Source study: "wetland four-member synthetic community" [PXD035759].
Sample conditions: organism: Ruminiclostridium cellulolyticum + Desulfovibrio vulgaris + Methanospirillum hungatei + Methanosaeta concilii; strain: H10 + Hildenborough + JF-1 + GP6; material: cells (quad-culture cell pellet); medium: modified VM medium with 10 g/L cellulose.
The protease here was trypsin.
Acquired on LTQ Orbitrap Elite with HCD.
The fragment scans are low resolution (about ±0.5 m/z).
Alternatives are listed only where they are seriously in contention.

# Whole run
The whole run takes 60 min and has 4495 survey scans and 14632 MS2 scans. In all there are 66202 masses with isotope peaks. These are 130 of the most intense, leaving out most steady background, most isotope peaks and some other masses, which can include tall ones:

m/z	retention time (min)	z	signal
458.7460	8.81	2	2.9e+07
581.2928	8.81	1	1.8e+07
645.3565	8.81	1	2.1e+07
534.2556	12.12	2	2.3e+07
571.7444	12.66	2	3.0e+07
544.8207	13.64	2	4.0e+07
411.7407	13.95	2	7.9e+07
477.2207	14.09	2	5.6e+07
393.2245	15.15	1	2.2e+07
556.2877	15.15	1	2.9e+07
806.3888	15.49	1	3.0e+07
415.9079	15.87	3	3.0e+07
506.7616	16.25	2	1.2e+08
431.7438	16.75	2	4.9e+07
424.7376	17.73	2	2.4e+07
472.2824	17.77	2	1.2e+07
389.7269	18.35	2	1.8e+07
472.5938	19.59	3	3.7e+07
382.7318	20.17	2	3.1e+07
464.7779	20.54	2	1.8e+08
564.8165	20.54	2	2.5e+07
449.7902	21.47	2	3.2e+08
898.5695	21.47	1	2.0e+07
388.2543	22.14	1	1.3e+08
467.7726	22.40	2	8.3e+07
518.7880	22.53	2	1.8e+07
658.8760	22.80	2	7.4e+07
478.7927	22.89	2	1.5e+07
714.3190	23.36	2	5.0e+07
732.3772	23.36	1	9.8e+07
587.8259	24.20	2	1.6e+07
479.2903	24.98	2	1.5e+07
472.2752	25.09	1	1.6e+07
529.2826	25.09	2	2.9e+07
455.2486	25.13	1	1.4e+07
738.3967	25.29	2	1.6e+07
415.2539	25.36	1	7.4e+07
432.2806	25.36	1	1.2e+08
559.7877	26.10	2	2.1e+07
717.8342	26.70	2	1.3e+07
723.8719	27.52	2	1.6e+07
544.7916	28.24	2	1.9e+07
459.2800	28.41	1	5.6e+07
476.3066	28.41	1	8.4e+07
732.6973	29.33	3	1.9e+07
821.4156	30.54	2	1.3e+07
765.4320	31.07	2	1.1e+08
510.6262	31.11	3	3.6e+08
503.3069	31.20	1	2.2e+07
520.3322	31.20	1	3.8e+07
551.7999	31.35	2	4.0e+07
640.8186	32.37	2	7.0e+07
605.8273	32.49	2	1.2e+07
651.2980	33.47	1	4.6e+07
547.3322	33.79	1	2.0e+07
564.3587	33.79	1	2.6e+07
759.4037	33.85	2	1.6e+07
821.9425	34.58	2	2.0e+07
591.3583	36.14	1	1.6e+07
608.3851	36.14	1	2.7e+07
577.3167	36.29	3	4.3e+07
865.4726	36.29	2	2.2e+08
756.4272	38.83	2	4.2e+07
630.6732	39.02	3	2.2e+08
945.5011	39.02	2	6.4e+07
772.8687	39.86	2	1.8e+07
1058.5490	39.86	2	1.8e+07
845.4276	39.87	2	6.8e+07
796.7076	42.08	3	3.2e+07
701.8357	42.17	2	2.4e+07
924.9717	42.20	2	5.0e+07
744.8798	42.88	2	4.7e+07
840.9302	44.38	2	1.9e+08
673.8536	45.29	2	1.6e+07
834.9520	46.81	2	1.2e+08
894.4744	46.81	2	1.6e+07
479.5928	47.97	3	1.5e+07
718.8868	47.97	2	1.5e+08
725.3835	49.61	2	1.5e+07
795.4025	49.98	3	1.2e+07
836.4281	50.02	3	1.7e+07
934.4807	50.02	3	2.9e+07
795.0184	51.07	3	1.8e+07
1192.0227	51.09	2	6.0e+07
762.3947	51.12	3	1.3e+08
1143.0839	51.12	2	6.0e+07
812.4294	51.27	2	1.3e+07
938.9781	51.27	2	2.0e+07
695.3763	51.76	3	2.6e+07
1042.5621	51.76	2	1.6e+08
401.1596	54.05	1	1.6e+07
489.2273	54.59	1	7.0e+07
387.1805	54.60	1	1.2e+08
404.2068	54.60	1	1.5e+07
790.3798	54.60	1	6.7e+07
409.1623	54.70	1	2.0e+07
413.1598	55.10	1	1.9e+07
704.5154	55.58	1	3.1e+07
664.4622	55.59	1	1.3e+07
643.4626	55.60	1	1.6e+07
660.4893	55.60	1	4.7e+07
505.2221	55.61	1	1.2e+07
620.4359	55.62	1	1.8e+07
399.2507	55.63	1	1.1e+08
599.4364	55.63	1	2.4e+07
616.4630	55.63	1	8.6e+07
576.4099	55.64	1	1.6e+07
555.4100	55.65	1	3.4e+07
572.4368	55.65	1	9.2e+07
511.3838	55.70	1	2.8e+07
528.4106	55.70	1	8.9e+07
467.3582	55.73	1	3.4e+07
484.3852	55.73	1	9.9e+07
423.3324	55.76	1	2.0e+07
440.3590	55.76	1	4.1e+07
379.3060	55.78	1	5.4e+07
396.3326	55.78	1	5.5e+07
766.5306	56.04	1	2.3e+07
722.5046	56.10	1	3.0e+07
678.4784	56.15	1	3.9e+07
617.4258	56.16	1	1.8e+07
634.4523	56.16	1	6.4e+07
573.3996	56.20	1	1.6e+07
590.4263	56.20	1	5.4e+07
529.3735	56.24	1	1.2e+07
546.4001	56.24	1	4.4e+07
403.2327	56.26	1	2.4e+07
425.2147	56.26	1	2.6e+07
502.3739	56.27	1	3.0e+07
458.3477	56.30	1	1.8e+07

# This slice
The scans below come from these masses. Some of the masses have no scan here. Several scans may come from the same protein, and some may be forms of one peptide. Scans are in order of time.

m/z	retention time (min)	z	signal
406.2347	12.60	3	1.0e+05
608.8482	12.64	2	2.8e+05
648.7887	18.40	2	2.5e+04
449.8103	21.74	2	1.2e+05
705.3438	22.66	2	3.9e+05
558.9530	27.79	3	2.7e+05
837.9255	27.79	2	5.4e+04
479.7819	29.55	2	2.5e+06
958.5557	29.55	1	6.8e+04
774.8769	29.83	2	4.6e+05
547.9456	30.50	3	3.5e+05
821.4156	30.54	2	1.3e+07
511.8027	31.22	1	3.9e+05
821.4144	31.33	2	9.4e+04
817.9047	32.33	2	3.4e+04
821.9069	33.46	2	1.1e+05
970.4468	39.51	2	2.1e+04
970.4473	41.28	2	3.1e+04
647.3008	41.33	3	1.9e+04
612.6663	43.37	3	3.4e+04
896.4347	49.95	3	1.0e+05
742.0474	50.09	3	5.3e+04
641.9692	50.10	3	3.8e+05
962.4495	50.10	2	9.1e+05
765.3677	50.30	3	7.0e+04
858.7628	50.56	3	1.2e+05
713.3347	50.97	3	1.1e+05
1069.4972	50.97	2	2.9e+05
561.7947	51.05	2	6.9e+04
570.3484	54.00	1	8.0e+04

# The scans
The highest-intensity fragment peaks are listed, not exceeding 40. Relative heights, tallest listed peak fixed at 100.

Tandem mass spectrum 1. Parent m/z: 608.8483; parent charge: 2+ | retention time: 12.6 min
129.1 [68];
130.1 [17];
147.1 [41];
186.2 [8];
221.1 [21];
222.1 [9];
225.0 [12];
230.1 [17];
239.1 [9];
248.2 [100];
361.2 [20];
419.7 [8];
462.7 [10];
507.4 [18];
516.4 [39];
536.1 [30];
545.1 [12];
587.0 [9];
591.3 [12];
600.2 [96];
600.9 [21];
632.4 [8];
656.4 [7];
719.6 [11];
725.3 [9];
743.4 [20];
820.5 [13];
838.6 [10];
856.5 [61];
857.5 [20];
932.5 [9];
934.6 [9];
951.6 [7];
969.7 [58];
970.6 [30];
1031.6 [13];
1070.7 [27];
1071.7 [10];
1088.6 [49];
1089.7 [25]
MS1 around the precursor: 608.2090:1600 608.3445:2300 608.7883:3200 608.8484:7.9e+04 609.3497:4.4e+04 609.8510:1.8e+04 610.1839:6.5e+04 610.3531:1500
Best hit: KGPNTSASIITK
How sure: 99%
Other contenders: -
From: NLP/P60 protein (Ccel_1956, B8I3G1)
Ion assignments: 147.1: y1; 248.2: y2; 361.2: y3; 632.4: y6; 719.6: y7; 820.5: y8; 934.6: y9; 1031.6: y10; 516.4: y10^2+; 1088.6: y11; 545.1: y11^2+; 186.2: b2; 656.4: b7; 743.4: b8; 856.5: b9; 969.7: b10; 1070.7: b11; 129.1: y1-18; 230.1: y2-18; 507.4: y10-18^2+; 725.3: b8-18; 838.6: b9-18; 951.6: b10-18; 536.1: b11^2+ or y11-18^2+; 600.2: parent-18^2+; 857.5: b9 M+1; 970.6: b10 M+1; 1071.7: b11 M+1; 1089.7: y11 M+1

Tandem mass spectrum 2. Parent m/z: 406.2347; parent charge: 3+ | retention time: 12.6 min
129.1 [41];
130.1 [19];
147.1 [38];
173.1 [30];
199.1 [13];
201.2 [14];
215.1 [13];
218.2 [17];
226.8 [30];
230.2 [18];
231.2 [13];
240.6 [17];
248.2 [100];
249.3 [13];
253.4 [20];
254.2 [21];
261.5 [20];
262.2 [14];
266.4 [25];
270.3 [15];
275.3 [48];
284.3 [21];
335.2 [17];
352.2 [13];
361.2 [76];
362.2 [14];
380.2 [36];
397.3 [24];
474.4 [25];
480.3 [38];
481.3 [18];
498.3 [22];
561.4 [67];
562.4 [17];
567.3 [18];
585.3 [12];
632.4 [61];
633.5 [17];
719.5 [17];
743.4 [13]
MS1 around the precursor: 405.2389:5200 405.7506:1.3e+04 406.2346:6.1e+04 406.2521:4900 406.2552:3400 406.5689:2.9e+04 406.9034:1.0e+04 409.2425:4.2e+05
Same neutral mass as scan 1, at another charge and at about the same time. Shared peaks include that scan's b8, y1, y2, y3, y6 and y7.
Best hit: KGPNTSASIITK
How sure: 99%
Other contenders: -
From: NLP/P60 protein (Ccel_1956, B8I3G1)
Ion assignments: 147.1: y1; 248.2: y2; 361.2: y3; 474.4: y4; 561.4: y5; 632.4: y6; 719.5: y7; 397.3: b4; 199.1: b4^2+; 498.3: b5; 585.3: b6; 743.4: b8; 129.1: y1-18; 230.2: y2-18; 480.3: b5-18; 567.3: b6-18; 284.3: b6-18^2+; 362.2: y3 M+1; 562.4: y5 M+1; 633.5: y6 M+1

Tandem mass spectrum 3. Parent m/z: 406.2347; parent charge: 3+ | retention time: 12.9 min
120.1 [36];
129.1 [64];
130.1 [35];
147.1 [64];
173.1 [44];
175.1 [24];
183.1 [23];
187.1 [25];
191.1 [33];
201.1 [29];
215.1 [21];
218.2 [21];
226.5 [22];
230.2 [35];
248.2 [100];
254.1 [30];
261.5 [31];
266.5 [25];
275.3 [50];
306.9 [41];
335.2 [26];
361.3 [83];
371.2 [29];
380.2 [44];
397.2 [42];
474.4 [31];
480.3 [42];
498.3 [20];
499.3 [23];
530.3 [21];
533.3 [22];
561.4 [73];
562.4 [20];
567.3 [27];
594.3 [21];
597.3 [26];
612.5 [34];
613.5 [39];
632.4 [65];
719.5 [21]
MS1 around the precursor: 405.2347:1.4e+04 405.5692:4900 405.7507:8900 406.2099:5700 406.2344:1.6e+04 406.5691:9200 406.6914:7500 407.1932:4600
The same precursor as scan 2 and at about the same time. Recurring here: that scan's b5, y1, y2, y3, y4, y5, y6 and y7.
Best hit: KGPNTSASIITK
How sure: 99%
Other contenders: -
From: NLP/P60 protein (Ccel_1956, B8I3G1)
Ion assignments: 147.1: y1; 248.2: y2; 361.3: y3; 474.4: y4; 561.4: y5; 632.4: y6; 719.5: y7; 397.2: b4; 498.3: b5; 129.1: y1-18; 380.2: b4-17; 480.3: b5-18; 567.3: b6-18; 562.4: y5 M+1

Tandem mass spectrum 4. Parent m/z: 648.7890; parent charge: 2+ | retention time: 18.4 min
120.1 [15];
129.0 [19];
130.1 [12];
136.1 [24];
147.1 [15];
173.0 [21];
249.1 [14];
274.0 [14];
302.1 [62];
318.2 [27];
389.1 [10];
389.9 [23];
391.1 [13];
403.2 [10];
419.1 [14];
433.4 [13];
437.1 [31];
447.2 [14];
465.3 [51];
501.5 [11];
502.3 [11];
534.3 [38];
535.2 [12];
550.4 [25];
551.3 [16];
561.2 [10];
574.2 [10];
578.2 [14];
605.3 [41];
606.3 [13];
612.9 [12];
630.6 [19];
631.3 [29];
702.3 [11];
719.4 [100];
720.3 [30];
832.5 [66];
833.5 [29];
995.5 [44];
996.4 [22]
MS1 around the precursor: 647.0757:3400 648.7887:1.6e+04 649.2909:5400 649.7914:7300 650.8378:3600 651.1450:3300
Best hit: DGEYLNATDGNK
How sure: 99%
Other contenders: -
From: Uncharacterized protein (Ccel_3235, B8I0W9)
Ion assignments: 147.1: y1; 318.2: y3; 433.4: y4; 534.3: y5; 605.3: y6; 719.4: y7; 832.5: y8; 995.5: y9; 173.0: b2; 302.1: b3; 465.3: b4; 578.2: b5; 129.0: y1-18; 702.3: y7-17; 447.2: b4-18; 274.0: a3; 437.1: a4; 550.4: a5; 136.1: imm Y; 535.2: y5 M+1; 606.3: y6 M+1; 720.3: y7 M+1; 833.5: y8 M+1; 996.4: y9 M+1

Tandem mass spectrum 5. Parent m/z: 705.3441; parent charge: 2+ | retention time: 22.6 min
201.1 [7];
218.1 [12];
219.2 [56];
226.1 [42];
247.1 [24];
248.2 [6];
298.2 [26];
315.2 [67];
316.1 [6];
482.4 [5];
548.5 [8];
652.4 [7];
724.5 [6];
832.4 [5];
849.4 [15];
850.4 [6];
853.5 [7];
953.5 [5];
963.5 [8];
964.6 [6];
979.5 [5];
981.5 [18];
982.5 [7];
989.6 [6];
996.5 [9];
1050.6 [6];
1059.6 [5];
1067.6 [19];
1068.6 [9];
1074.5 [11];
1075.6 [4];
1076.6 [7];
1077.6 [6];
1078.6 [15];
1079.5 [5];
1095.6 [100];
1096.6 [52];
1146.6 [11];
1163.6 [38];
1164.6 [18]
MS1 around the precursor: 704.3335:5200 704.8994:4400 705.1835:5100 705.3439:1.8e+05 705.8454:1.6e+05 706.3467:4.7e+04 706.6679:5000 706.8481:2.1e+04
Best hit: VFSSFREQNPQA
How sure: 99%
Other contenders: -
From: Small acid-soluble spore protein alpha/beta type (Ccel_0484, B8I6H4)
Ion assignments: 218.1: y2; 315.2: y3; 989.6: y8; 1076.6: y9; 1163.6: y10; 247.1: b2; 724.5: b6; 853.5: b7; 981.5: b8; 1095.6: b9; 201.1: y2-17; 298.2: y3-17; 1059.6: y9-17; 1146.6: y10-17; 963.5: b8-18; 1078.6: b9-17; 219.2: a2; 953.5: a8; 1067.6: a9; 982.5: b8 M+1; 1079.5: b9-17 M+1; 1096.6: b9 M+1; 1164.6: y10 M+1

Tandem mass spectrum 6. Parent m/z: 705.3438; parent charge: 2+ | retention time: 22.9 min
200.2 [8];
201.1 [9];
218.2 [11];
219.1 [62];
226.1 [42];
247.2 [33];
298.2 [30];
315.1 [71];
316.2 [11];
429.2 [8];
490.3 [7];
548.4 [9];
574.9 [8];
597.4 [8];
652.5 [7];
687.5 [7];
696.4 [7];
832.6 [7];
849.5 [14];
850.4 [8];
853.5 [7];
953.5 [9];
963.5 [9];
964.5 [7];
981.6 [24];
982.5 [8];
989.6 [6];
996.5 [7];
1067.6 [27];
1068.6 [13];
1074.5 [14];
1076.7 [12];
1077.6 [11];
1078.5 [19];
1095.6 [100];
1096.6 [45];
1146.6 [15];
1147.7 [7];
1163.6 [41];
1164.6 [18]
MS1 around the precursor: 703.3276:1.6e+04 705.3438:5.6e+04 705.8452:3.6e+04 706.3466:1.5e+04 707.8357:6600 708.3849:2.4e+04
The same precursor as scan 5 and at about the same time. Shared peaks include scan 5's b7, b8, b9, y2, y3, y8, y9 and y10.
Best hit: VFSSFREQNPQA
How sure: 99%
Other contenders: -
From: Small acid-soluble spore protein alpha/beta type (Ccel_0484, B8I6H4)
Ion assignments: 218.2: y2; 315.1: y3; 429.2: y4; 989.6: y8; 1076.7: y9; 1163.6: y10; 247.2: b2; 853.5: b7; 981.6: b8; 1095.6: b9; 548.4: b9^2+; 200.2: y2-18; 201.1: y2-17; 298.2: y3-17; 1146.6: y10-17; 963.5: b8-18; 1078.5: b9-17; 219.1: a2; 953.5: a8; 1067.6: a9; 982.5: b8 M+1; 1096.6: b9 M+1; 1147.7: y10-17 M+1; 1164.6: y10 M+1

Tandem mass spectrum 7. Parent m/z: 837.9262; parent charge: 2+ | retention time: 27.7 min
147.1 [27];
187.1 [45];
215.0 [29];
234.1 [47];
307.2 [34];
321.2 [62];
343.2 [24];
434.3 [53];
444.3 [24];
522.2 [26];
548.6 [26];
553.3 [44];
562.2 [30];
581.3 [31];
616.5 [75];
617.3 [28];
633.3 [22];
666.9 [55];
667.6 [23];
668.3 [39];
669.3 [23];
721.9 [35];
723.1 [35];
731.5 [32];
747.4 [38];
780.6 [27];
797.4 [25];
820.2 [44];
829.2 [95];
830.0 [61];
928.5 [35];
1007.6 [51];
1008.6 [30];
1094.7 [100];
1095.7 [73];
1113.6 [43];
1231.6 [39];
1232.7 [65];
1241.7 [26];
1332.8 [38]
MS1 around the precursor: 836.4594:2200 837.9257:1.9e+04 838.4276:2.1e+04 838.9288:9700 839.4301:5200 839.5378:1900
Best hit: DVQTHSFINAQLSSK
How sure: 99%
Other contenders: -
From: Platelet-activating factor acetylhydrolase plasma/intracellular isoform II (Ccel_2228, B8I4R6)
Ion assignments: 147.1: y1; 234.1: y2; 321.2: y3; 434.3: y4; 562.2: y5; 633.3: y6; 747.4: y7; 1007.6: y9; 1094.7: y10; 1231.6: y11; 616.5: y11^2+; 1332.8: y12; 666.9: y12^2+; 780.6: y14^2+; 215.0: b2; 343.2: b3; 444.3: b4; 581.3: b5; 668.3: b6; 928.5: b8; 522.2: b9^2+; 1113.6: b10; 1241.7: b11; 797.4: b7-18; 187.1: a2; 553.3: a5; 829.2: parent-18^2+; 1008.6: y9 M+1; 1095.7: y10 M+1

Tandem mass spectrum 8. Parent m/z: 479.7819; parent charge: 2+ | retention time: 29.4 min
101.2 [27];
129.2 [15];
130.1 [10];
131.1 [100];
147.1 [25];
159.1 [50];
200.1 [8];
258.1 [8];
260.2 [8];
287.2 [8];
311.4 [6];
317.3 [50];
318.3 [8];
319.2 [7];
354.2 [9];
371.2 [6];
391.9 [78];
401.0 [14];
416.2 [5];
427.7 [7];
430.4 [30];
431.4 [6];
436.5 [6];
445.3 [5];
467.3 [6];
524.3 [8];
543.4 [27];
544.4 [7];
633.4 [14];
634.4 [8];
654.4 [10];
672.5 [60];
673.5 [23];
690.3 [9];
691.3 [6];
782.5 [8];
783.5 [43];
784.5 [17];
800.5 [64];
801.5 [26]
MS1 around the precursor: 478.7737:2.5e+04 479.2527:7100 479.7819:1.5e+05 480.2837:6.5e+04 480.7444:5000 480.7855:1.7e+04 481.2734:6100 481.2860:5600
Best hit: SAQELLGLK
How sure: 99%
Other contenders: -
From: ABC3 transporter permease C-terminal domain-containing protein (Ccel_0856, B8I8J5)
Ion assignments: 147.1: y1; 260.2: y2; 317.3: y3; 430.4: y4; 543.4: y5; 672.5: y6; 800.5: y7; 401.0: y7^2+; 436.5: y8^2+; 159.1: b2; 287.2: b3; 416.2: b4; 129.2: y1-18; 654.4: y6-18; 782.5: y7-18; 783.5: y7-17; 391.9: y7-18^2+; 131.1: a2; 431.4: y4 M+1; 544.4: y5 M+1; 673.5: y6 M+1; 784.5: y7-17 M+1; 801.5: y7 M+1

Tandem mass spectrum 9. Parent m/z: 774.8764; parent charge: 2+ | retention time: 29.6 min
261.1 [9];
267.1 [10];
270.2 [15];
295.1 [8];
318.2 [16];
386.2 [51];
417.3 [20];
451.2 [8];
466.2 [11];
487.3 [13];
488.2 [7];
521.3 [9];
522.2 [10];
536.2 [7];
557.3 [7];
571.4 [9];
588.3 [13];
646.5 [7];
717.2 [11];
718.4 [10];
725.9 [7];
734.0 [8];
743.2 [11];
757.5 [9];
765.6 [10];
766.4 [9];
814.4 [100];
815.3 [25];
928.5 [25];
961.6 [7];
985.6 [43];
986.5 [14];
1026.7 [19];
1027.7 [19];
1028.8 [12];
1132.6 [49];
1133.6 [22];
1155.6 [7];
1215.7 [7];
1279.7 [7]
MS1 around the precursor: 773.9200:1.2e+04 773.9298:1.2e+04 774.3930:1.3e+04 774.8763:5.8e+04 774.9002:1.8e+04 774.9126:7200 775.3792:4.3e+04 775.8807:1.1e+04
Best hit: VGIM(ox)FGNPETTPGGR
How sure: 99%
Other contenders: -
From: Protein RecA (recA, B8I7D2)
Ion assignments: 386.2: y4; 487.3: y5; 588.3: y6; 814.4: y8; 928.5: y9; 985.6: y10; 1132.6: y11; 1279.7: y12; 270.2: b3; 417.3: b4; 961.6: b9; 536.2: a5; 717.2: y7 or b7-18; 815.3: y8 M+1; 986.5: y10 M+1; 1133.6: y11 M+1

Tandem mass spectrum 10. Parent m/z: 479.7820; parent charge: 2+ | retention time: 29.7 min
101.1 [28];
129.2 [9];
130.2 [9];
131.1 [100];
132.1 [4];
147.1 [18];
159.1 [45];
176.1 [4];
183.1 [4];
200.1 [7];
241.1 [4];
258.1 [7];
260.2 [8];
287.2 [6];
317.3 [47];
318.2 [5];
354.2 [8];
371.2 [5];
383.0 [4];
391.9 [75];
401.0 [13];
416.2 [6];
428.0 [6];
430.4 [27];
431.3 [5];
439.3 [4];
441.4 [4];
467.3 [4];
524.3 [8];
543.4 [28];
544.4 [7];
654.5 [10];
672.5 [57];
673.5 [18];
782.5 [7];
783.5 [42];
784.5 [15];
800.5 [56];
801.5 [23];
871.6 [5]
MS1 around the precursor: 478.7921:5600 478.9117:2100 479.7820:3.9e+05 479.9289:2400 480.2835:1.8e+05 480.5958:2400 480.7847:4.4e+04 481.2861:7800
The same precursor as scan 8 and at about the same time. The peaks in common include that scan's y1, y2, y3, y4, y5, y6, y7 and y7^2+.
Best hit: SAQELLGLK
How sure: 99%
Other contenders: -
From: ABC3 transporter permease C-terminal domain-containing protein (Ccel_0856, B8I8J5)
Ion assignments: 147.1: y1; 260.2: y2; 317.3: y3; 430.4: y4; 543.4: y5; 672.5: y6; 800.5: y7; 401.0: y7^2+; 871.6: y8; 159.1: b2; 287.2: b3; 416.2: b4; 129.2: y1-18; 654.5: y6-18; 782.5: y7-18; 783.5: y7-17; 391.9: y7-18^2+; 131.1: a2; 431.3: y4 M+1; 544.4: y5 M+1; 673.5: y6 M+1; 784.5: y7-17 M+1; 801.5: y7 M+1

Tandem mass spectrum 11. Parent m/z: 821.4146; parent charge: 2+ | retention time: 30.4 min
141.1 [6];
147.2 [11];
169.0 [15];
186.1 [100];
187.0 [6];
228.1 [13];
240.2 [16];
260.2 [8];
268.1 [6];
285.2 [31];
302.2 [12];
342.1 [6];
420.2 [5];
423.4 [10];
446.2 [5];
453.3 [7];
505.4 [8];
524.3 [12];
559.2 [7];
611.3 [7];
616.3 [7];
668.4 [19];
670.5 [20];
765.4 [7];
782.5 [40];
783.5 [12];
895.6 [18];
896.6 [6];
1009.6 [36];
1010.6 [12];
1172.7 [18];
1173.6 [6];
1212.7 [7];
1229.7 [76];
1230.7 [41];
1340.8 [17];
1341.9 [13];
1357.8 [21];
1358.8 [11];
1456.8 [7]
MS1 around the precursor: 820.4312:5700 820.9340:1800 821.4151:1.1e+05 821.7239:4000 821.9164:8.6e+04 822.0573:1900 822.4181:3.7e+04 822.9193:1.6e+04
Best hit: ANVQGYNINGSTYLK
How sure: 99%
Other contenders: -
From: Copper amine oxidase-like N-terminal domain-containing protein (Ccel_3032, B8I8Z2)
Ion assignments: 147.2: y1; 260.2: y2; 423.4: y3; 524.3: y4; 611.3: y5; 668.4: y6; 782.5: y7; 895.6: y8; 1009.6: y9; 505.4: y9^2+; 1172.7: y10; 1229.7: y11; 1357.8: y12; 1456.8: y13; 186.1: b2; 285.2: b3; 765.4: y7-17; 1212.7: y11-17; 1340.8: y12-17; 670.5: y12-18^2+; 169.0: b2-17; 268.1: b3-17; 453.3: b5-17; 616.3: b6-17; 783.5: y7 M+1; 896.6: y8 M+1; 1010.6: y9 M+1; 1173.6: y10 M+1; 1230.7: y11 M+1; 1341.9: y12-17 M+1; 1358.8: y12 M+1

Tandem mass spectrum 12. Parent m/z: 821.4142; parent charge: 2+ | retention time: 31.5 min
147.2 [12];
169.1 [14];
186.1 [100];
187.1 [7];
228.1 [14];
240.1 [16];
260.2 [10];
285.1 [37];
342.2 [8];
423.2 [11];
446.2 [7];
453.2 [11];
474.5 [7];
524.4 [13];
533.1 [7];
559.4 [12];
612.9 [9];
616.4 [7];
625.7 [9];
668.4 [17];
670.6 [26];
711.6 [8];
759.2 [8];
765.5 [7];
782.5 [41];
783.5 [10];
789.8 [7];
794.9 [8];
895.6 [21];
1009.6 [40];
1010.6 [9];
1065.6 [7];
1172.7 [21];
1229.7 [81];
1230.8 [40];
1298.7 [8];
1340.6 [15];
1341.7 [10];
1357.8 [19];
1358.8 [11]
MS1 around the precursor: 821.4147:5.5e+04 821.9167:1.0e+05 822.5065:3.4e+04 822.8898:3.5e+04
The same precursor as scan 11. Recurring here: that scan's y4, y6, y7, y8, y9, y10, y11 and y12.
Best hit: ANVQGYNINGSTYLK
How sure: 99%
Other contenders: -
From: Copper amine oxidase-like N-terminal domain-containing protein (Ccel_3032, B8I8Z2)
Ion assignments: 147.2: y1; 260.2: y2; 423.2: y3; 524.4: y4; 668.4: y6; 782.5: y7; 895.6: y8; 1009.6: y9; 1172.7: y10; 1229.7: y11; 1357.8: y12; 186.1: b2; 285.1: b3; 765.5: y7-17; 1340.6: y12-17; 670.6: y12-18^2+; 169.1: b2-17; 453.2: b5-17; 616.4: b6-17; 783.5: y7 M+1; 1010.6: y9 M+1; 1230.8: y11 M+1; 1341.7: y12-17 M+1; 1358.8: y12 M+1

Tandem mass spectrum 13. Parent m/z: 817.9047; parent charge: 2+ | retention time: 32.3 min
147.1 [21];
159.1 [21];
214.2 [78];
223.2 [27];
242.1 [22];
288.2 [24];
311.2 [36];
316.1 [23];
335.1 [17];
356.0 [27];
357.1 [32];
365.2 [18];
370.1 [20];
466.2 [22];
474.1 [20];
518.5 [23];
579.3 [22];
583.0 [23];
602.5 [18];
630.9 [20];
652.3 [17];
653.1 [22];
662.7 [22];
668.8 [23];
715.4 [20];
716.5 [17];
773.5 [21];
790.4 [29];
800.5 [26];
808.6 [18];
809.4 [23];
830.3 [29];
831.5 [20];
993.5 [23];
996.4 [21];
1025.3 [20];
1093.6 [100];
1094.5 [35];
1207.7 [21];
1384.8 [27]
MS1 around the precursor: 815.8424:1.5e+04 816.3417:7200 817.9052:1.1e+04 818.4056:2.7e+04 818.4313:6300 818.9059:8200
Best hit: QISVNPTSDNIDGFK
How sure: 99%
Other contenders: -
From: Copper amine oxidase-like N-terminal domain-containing protein (Ccel_3032, B8I8Z2)
Ion assignments: 147.1: y1; 466.2: y4; 579.3: y5; 996.4: y9; 1093.6: y10; 1207.7: y11; 242.1: b2; 790.4: y7-18; 311.2: b3-18; 214.2: a2; 1094.5: y10 M+1

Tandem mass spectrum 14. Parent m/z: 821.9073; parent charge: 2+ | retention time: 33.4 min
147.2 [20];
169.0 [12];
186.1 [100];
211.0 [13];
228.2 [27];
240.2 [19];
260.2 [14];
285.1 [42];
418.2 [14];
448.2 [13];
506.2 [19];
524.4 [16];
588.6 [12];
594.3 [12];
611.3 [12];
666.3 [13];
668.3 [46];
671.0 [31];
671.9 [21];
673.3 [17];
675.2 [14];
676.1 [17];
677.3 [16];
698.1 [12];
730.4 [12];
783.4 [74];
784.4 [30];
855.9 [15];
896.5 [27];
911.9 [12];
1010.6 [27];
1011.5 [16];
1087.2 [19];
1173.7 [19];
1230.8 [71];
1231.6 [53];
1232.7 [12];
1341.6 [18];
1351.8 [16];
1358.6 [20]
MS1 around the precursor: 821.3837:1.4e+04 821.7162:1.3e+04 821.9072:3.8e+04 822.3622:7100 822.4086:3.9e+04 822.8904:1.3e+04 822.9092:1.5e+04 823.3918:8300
Relative to scan 11, the neutral mass is about 0.99 Da heavier. Recurring here: that scan's b2, b3, y1, y2, y4, y5 and y6.
Best hit: ANVQGYNIN(deam)GSTYLK
How sure: 99%
Other contenders: -
From: Copper amine oxidase-like N-terminal domain-containing protein (Ccel_3032, B8I8Z2)
Ion assignments: 147.2: y1; 260.2: y2; 524.4: y4; 611.3: y5; 668.3: y6; 783.4: y7; 896.5: y8; 1010.6: y9; 1173.7: y10; 1230.8: y11; 1358.6: y12; 186.1: b2; 285.1: b3; 594.3: y5-17; 1341.6: y12-17; 671.0: y12-18^2+; 169.0: b2-17; 506.2: y4-18 or y9^2+; 784.4: y7 M+1; 1011.5: y9 M+1; 1231.6: y11 M+1

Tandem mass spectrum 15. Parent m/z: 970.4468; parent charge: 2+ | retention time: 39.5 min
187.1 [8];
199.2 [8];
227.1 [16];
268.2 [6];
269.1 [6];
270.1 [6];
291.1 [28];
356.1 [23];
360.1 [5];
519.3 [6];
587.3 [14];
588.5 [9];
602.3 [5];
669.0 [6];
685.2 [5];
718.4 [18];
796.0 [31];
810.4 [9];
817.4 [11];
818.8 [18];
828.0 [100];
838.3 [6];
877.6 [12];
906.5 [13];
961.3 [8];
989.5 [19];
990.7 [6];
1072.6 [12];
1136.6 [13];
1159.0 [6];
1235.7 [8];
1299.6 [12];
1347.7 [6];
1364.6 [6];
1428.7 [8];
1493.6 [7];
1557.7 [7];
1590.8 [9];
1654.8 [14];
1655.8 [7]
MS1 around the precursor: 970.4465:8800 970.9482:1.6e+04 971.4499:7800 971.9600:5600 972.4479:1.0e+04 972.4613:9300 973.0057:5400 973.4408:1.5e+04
Best hit: VSVPEEYM(ox)GDVMGGLNAR
How sure: 99%
Other contenders: -
From: Elongation factor G (fusA, B8I5N7)
Ion assignments: 360.1: y3; 587.3: y6; 718.4: y7; 817.4: y8; 989.5: y10; 1136.6: y11; 1299.6: y12; 1428.7: y13; 1557.7: y14; 1654.8: y15; 828.0: y15^2+; 877.6: y16^2+; 187.1: b2; 268.2: b3-18; 990.7: y10 M+1; 1655.8: y15 M+1

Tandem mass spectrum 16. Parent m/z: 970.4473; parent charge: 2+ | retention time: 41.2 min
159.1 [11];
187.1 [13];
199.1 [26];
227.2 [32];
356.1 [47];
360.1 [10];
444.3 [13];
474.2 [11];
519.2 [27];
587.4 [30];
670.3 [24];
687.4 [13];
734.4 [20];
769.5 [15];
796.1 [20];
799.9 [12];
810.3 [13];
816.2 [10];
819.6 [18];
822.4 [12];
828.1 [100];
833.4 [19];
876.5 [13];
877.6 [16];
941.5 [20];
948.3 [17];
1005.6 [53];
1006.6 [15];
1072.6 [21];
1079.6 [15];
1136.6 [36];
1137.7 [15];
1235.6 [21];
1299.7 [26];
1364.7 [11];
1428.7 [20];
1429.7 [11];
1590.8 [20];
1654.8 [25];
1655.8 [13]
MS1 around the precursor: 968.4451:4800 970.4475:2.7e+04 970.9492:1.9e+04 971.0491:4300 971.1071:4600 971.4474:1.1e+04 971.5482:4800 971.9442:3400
Same precursor as scan 15, but 2 min later. A modification may sit on another residue here, which would move the fragments between the two sites. Recurring here: that scan's y3, y6, y11, y12, y13, y15, y15^2+ and y16^2+.
Best hit: VSVPEEYMGDVM(ox)GGLNAR
How sure: 99%
Other contenders: -
From: Elongation factor G (fusA, B8I5N7)
Ion assignments: 360.1: y3; 587.4: y6; 734.4: y7; 833.4: y8; 948.3: y9; 1005.6: y10; 1136.6: y11; 1299.7: y12; 1428.7: y13; 1654.8: y15; 828.1: y15^2+; 877.6: y16^2+; 187.1: b2; 159.1: a2; 1006.6: y10 M+1; 1137.7: y11 M+1; 1429.7: y13 M+1; 1655.8: y15 M+1

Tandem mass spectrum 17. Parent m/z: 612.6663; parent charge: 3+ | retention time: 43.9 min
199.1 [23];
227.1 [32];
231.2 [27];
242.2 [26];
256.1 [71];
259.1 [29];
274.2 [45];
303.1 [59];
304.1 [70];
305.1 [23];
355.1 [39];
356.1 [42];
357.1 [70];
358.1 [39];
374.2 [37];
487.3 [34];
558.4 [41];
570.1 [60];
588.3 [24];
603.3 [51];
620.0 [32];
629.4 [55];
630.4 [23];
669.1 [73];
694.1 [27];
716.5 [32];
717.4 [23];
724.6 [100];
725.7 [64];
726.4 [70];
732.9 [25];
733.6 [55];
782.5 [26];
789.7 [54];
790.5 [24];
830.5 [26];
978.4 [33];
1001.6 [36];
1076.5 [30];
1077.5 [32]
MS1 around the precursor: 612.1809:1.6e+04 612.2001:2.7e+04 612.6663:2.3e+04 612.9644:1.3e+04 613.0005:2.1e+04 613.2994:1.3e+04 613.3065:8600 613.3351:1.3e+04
Best hit: EEIQVVHSGDIAAAVGLK
How sure: 90%
Other contenders: -
From: Elongation factor G (fusA, B8I5N7)
Ion assignments: 487.3: y5; 558.4: y6; 629.4: y7; 1001.6: y11; 570.1: y12^2+; 669.1: y14^2+; 732.9: y15^2+; 789.7: y16^2+; 259.1: b2; 242.2: y2-18; 1076.5: b10-18; 231.2: a2; 630.4: y7 M+1

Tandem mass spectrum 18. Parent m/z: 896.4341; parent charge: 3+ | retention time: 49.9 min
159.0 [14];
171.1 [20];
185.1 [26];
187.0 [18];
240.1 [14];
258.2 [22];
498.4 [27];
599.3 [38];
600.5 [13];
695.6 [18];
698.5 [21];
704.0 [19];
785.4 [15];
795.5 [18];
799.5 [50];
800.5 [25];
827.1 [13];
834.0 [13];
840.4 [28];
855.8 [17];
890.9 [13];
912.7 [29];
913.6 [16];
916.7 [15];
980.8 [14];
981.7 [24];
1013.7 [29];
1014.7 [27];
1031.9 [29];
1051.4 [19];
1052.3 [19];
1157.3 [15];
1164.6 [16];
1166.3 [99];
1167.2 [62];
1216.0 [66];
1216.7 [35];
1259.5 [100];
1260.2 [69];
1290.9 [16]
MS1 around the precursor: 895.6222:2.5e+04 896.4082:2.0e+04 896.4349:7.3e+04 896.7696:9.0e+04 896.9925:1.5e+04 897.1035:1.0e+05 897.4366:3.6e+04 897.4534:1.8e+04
Best hit: GISVDGD(-h2o)TEIERPADDNGPFAALAFK
How sure: 15%
Other contenders: GISVD(-h2o)GDTEIERPADDNGPFAALAFK - 15%; another sequence or form - 70%
From: Elongation factor G (fusA, B8I5N7), if the peptide is right
Ion assignments (first sequence): 795.5: y15^2+; 916.7: y17^2+; 1031.9: y19^2+; 1166.3: y22^2+; 1216.0: y23^2+; 1259.5: y24^2+; 171.1: b2; 258.2: b3; 827.1: b16^2+; 912.7: b18^2+; 1157.3: y22-18^2+; 240.1: b3-18 or y4^2+; 890.9: parent-18^3+

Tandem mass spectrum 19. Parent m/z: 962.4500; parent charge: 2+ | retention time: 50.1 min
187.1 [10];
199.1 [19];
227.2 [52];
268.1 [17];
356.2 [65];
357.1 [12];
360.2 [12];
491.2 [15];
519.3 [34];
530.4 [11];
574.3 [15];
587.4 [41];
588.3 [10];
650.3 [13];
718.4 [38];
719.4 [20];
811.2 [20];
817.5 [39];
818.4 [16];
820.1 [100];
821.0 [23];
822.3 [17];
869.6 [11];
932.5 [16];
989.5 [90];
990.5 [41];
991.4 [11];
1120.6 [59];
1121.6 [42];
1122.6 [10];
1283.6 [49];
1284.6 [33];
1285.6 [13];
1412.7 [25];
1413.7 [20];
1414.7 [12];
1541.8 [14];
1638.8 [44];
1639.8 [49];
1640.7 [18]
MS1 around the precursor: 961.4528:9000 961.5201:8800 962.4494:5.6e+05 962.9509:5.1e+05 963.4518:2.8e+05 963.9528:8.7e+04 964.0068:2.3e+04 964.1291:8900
Against scan 15, this peptide measures about 15.99 Da lighter. Shared peaks include that scan's b2, y3, y6, y7, y8 and y10. Moved by the same mass: that scan's y11 to 1120.6, y12 to 1283.6, y13 to 1412.7, y14 to 1541.8, y15 to 1638.8.
Best hit: VSVPEEYMGDVMGGLNAR
How sure: 99%
Other contenders: -
From: Elongation factor G (fusA, B8I5N7)
Ion assignments: 360.2: y3; 530.4: y5; 587.4: y6; 718.4: y7; 817.5: y8; 932.5: y9; 989.5: y10; 1120.6: y11; 1283.6: y12; 1412.7: y13; 1541.8: y14; 1638.8: y15; 820.1: y15^2+; 869.6: y16^2+; 187.1: b2; 268.1: b3-18; 588.3: y6 M+1; 719.4: y7 M+1; 818.4: y8 M+1; 990.5: y10 M+1; 1121.6: y11 M+1; 1284.6: y12 M+1; 1413.7: y13 M+1; 1639.8: y15 M+1

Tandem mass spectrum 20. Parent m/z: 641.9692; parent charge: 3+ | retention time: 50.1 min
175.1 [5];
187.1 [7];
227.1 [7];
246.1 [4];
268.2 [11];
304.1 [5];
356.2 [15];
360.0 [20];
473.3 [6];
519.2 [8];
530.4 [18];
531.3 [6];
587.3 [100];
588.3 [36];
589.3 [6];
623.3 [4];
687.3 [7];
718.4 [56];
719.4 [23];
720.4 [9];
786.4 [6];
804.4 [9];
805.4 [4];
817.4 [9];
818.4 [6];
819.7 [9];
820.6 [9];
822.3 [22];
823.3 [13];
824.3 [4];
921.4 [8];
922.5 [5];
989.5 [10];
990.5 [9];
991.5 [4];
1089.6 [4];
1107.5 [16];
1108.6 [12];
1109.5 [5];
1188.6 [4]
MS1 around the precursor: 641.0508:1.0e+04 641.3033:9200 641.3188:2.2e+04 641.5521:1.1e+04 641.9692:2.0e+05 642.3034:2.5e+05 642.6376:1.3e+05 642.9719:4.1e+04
Same neutral mass as scan 19, in a different charge state and at about the same time. The peaks in common include scan 19's b2, y5, y6, y7, y8, y10 and y15^2+.
Best hit: VSVPEEYMGDVMGGLNAR
How sure: 99%
Other contenders: -
From: Elongation factor G (fusA, B8I5N7)
Ion assignments: 175.1: y1; 246.1: y2; 473.3: y4; 530.4: y5; 587.3: y6; 718.4: y7; 817.4: y8; 989.5: y10; 819.7: y15^2+; 187.1: b2; 804.4: b7; 1107.5: b10; 268.2: b3-18; 623.3: b6-18; 786.4: b7-18; 1089.6: b10-18; 1188.6: b11-18; 360.0: y7^2+ or y3; 531.3: y5 M+1; 588.3: y6 M+1; 719.4: y7 M+1; 805.4: b7 M+1; 1108.6: b10 M+1

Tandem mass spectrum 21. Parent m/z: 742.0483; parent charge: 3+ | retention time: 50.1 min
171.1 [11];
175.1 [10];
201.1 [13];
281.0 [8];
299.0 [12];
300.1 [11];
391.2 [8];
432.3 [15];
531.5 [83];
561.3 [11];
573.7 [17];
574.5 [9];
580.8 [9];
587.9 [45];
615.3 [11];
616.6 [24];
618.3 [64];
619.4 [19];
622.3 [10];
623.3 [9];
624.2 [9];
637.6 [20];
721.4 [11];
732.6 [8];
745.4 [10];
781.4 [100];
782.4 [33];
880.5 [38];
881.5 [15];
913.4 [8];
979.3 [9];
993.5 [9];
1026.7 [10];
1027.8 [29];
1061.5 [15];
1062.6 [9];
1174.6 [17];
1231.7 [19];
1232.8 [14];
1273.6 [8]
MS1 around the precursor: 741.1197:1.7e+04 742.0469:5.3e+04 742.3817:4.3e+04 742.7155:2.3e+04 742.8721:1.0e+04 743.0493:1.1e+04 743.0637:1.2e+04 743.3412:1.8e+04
Best hit: VAPPFKEAEFDIVYGEGISR
How sure: 99%
Other contenders: -
From: Protein RecA (recA, B8I7D2)
Ion assignments: 175.1: y1; 432.3: y4; 561.3: y5; 281.0: y5^2+; 618.3: y6; 781.4: y7; 391.2: y7^2+; 880.5: y8; 993.5: y9; 979.3: y17^2+; 1027.8: y18^2+; 171.1: b2; 1231.7: b11; 616.6: b11^2+; 622.3: b6-18; 619.4: y6 M+1; 782.4: y7 M+1; 881.5: y8 M+1; 1232.8: b11 M+1

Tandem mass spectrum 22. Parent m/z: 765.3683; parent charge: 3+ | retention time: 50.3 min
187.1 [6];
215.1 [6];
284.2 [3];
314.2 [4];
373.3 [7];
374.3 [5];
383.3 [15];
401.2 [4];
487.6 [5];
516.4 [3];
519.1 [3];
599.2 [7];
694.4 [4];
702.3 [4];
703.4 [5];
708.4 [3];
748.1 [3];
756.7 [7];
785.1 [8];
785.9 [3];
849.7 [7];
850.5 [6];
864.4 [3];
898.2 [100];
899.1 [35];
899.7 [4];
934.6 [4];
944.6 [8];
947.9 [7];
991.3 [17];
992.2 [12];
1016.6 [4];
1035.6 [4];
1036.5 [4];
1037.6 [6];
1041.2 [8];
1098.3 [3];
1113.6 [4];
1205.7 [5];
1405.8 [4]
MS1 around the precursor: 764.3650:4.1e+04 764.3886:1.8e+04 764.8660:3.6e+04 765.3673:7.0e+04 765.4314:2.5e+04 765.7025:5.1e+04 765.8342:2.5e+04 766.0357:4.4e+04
Best hit: VDVSVPEEYMGDVMGGLNARR
How sure: 90%
Other contenders: -
From: Elongation factor G (fusA, B8I5N7)
Ion assignments: 516.4: y4; 785.1: y14^2+; 849.7: y15^2+; 898.2: y16^2+; 599.2: y16^3+; 991.3: y18^2+; 1098.3: y20^2+; 215.1: b2; 401.2: b4; 383.3: b4-18; 708.4: b7-18; 187.1: a2

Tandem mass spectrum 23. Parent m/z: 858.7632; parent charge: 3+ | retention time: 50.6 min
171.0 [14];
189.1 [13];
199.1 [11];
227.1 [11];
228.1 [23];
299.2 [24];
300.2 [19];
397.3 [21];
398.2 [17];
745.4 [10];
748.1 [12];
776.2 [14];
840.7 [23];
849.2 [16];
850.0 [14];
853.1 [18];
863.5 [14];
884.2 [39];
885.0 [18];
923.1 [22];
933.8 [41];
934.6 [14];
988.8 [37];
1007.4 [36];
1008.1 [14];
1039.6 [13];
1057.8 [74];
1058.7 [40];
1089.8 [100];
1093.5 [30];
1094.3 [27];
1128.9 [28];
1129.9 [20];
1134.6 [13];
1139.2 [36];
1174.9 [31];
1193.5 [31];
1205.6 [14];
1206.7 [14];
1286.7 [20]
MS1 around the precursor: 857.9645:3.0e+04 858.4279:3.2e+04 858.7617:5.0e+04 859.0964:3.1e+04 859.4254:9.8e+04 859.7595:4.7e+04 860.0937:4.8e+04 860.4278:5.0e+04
Best hit: STEAATFVSEEDNSLVGRVIAYSK isolated at M+1
How sure: 85%
Other contenders: STEAATFVSEEDN(deam)SLVGRVIAYSK - 5%
From: NLP/P60 protein (Ccel_1956, B8I3G1)
Ion assignments (first sequence): 397.3: y3; 199.1: y3^2+; 776.2: y14^2+; 884.2: y16^2+; 933.8: y17^2+; 1007.4: y18^2+; 1057.8: y19^2+; 1093.5: y20^2+; 1128.9: y21^2+; 1193.5: y22^2+; 189.1: b2; 171.0: b2-18; 1134.6: b11-18; 840.7: y15^2+ or b16^2+

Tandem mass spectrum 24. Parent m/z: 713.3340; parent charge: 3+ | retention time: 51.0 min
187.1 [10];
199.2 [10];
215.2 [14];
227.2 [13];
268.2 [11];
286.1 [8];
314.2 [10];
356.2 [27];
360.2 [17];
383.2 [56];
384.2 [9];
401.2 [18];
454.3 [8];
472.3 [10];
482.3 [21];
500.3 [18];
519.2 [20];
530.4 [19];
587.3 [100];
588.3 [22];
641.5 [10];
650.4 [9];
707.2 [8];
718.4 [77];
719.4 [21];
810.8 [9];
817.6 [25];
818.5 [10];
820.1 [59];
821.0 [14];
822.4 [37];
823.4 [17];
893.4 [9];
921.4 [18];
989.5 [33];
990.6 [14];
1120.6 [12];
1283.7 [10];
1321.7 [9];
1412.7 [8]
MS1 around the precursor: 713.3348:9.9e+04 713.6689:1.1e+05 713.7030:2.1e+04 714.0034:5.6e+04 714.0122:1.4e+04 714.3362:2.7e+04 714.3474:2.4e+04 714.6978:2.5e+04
Relative to scan 22, the neutral mass is about 156.10 Da lighter. Recurring here: that scan's b2 and b4. Moved by the same mass, divided by the ion's charge: that scan's y4 to 360.2 (y3 here), y14^2+ to 707.2 (y13^2+ here), y16^2+ to 820.1 (y15^2+ here).
Best hit: VDVSVPEEYMGDVMGGLNAR
How sure: 99%
Other contenders: -
From: Elongation factor G (fusA, B8I5N7)
Ion assignments: 360.2: y3; 530.4: y5; 587.3: y6; 718.4: y7; 817.6: y8; 989.5: y10; 1120.6: y11; 1283.7: y12; 1412.7: y13; 707.2: y13^2+; 820.1: y15^2+; 215.2: b2; 314.2: b3; 401.2: b4; 500.3: b5; 1321.7: b12; 383.2: b4-18; 482.3: b5-18; 187.1: a2; 286.1: a3; 472.3: a5; 384.2: b4-18 M+1; 588.3: y6 M+1; 719.4: y7 M+1; 818.5: y8 M+1; 990.6: y10 M+1

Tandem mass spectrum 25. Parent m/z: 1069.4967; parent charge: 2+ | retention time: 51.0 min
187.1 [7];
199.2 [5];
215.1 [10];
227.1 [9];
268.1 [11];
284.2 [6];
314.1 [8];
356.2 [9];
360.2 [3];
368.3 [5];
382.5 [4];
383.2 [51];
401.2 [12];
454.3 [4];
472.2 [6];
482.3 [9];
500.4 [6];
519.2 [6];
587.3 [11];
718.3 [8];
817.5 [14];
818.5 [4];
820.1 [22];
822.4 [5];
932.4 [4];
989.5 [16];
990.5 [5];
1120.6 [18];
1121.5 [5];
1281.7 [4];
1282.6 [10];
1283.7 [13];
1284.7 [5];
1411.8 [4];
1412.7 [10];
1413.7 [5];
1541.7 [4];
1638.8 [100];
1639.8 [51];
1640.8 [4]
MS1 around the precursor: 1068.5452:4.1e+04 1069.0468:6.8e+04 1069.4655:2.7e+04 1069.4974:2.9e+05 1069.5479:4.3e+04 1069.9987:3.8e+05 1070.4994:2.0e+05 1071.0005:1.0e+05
The same neutral mass as scan 24, at another charge and at about the same time. Shared peaks include that scan's y6, y7, y8, y10, y11, y12, y13 and y15^2+.
Best hit: VDVSVPEEYMGDVMGGLNAR
How sure: 99%
Other contenders: -
From: Elongation factor G (fusA, B8I5N7)
Ion assignments: 360.2: y3; 587.3: y6; 718.3: y7; 817.5: y8; 932.4: y9; 989.5: y10; 1120.6: y11; 1283.7: y12; 1412.7: y13; 1541.7: y14; 1638.8: y15; 820.1: y15^2+; 215.1: b2; 314.1: b3; 401.2: b4; 500.4: b5; 383.2: b4-18; 482.3: b5-18; 187.1: a2; 472.2: a5; 818.5: y8 M+1; 1284.7: y12 M+1; 1413.7: y13 M+1; 1639.8: y15 M+1

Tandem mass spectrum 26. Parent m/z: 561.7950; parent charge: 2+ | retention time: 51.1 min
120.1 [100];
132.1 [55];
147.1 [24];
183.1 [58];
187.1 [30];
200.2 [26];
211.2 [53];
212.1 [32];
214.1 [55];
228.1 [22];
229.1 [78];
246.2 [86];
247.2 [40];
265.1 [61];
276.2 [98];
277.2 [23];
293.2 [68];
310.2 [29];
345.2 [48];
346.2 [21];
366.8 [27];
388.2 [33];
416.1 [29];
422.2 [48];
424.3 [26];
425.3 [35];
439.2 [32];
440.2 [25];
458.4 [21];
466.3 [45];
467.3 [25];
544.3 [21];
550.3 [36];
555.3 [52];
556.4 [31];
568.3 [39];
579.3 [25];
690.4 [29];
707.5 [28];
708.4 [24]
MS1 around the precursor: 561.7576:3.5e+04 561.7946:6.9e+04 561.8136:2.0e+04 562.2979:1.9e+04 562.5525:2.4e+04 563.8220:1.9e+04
Best hit: EYFQPIVNL
How sure: 99%
Other contenders: -
From: Copper amine oxidase-like N-terminal domain-containing protein (Ccel_3032, B8I8Z2)
Ion assignments: 132.1: y1; 246.2: y2; 345.2: y3; 458.4: y4; 555.3: y5; 293.2: b2; 440.2: b3; 568.3: b4; 228.1: y2-18; 422.2: b3-18; 265.1: a2; 120.1: imm F

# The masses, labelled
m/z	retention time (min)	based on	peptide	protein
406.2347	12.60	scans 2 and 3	KGPNTSASIITK	NLP/P60 protein (B8I3G1)
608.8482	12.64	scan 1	KGPNTSASIITK	NLP/P60 protein (B8I3G1)
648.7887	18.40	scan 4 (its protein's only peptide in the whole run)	DGEYLNATDGNK	Uncharacterized protein (B8I0W9) (rests on one peptide)
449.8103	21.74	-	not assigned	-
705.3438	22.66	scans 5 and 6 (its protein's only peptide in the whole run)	VFSSFREQNPQA	Small acid-soluble spore protein alpha/beta type (B8I6H4) (rests on one peptide)
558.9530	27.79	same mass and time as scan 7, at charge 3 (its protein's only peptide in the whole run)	DVQTHSFINAQLSSK	Platelet-activating factor acetylhydrolase plasma/intracellular isoform II (B8I4R6) (rests on one peptide)
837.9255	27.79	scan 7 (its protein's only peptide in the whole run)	DVQTHSFINAQLSSK	Platelet-activating factor acetylhydrolase plasma/intracellular isoform II (B8I4R6) (rests on one peptide)
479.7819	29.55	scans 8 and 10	SAQELLGLK	ABC3 transporter permease C-terminal domain-containing protein (B8I8J5)
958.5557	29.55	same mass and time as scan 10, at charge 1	SAQELLGLK	ABC3 transporter permease C-terminal domain-containing protein (B8I8J5)
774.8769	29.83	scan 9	VGIM(ox)FGNPETTPGGR	recA
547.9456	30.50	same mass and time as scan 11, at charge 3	ANVQGYNINGSTYLK	Copper amine oxidase-like N-terminal domain-containing protein (B8I8Z2)
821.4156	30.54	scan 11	ANVQGYNINGSTYLK	Copper amine oxidase-like N-terminal domain-containing protein (B8I8Z2)
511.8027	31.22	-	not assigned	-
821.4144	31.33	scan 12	ANVQGYNINGSTYLK	Copper amine oxidase-like N-terminal domain-containing protein (B8I8Z2)
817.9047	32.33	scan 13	QISVNPTSDNIDGFK	Copper amine oxidase-like N-terminal domain-containing protein (B8I8Z2)
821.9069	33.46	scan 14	ANVQGYNIN(deam)GSTYLK	Copper amine oxidase-like N-terminal domain-containing protein (B8I8Z2)
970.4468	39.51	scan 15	VSVPEEYM(ox)GDVMGGLNAR	fusA
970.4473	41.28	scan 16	VSVPEEYMGDVM(ox)GGLNAR	fusA
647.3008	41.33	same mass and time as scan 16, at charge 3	VSVPEEYMGDVM(ox)GGLNAR	fusA
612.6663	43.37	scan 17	EEIQVVHSGDIAAAVGLK	fusA
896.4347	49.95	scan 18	GISVDGD(-h2o)TEIERPADDNGPFAALAFK (only a guess)	fusA, if the peptide is right
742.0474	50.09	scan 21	VAPPFKEAEFDIVYGEGISR	recA
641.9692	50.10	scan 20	VSVPEEYMGDVMGGLNAR	fusA
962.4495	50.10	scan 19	VSVPEEYMGDVMGGLNAR	fusA
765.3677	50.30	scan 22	VDVSVPEEYMGDVMGGLNARR	fusA
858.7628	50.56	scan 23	STEAATFVSEEDNSLVGRVIAYSK isolated at M+1	NLP/P60 protein (B8I3G1)
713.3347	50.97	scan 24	VDVSVPEEYMGDVMGGLNAR	fusA
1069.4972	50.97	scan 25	VDVSVPEEYMGDVMGGLNAR	fusA
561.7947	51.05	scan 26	EYFQPIVNL	Copper amine oxidase-like N-terminal domain-containing protein (B8I8Z2)
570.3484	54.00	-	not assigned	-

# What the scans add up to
- Scans 1, 2, 3 and 23: 2 peptides of NLP/P60 protein (Ccel_1956, B8I3G1). These scans cover residues 43-54 and 160-183 of its 296 residues.
- Scans 9 and 21: 2 peptides of Protein RecA (recA, B8I7D2). These scans cover residues 197-211 and 249-268 of its 347 residues.
- Scans 11, 12, 13, 14 and 26: 3 peptides of Copper amine oxidase-like N-terminal domain-containing protein (Ccel_3032, B8I8Z2). These scans cover residues 42-56, 90-104 and 201-209 of its 220 residues.
- Scans 15, 16, 17, 19, 20, 22, 24 and 25: 4 peptides of Elongation factor G (fusA, B8I5N7). These scans cover residues 363-380 and 606-626 of its 693 residues. Scan 18 may belong here too.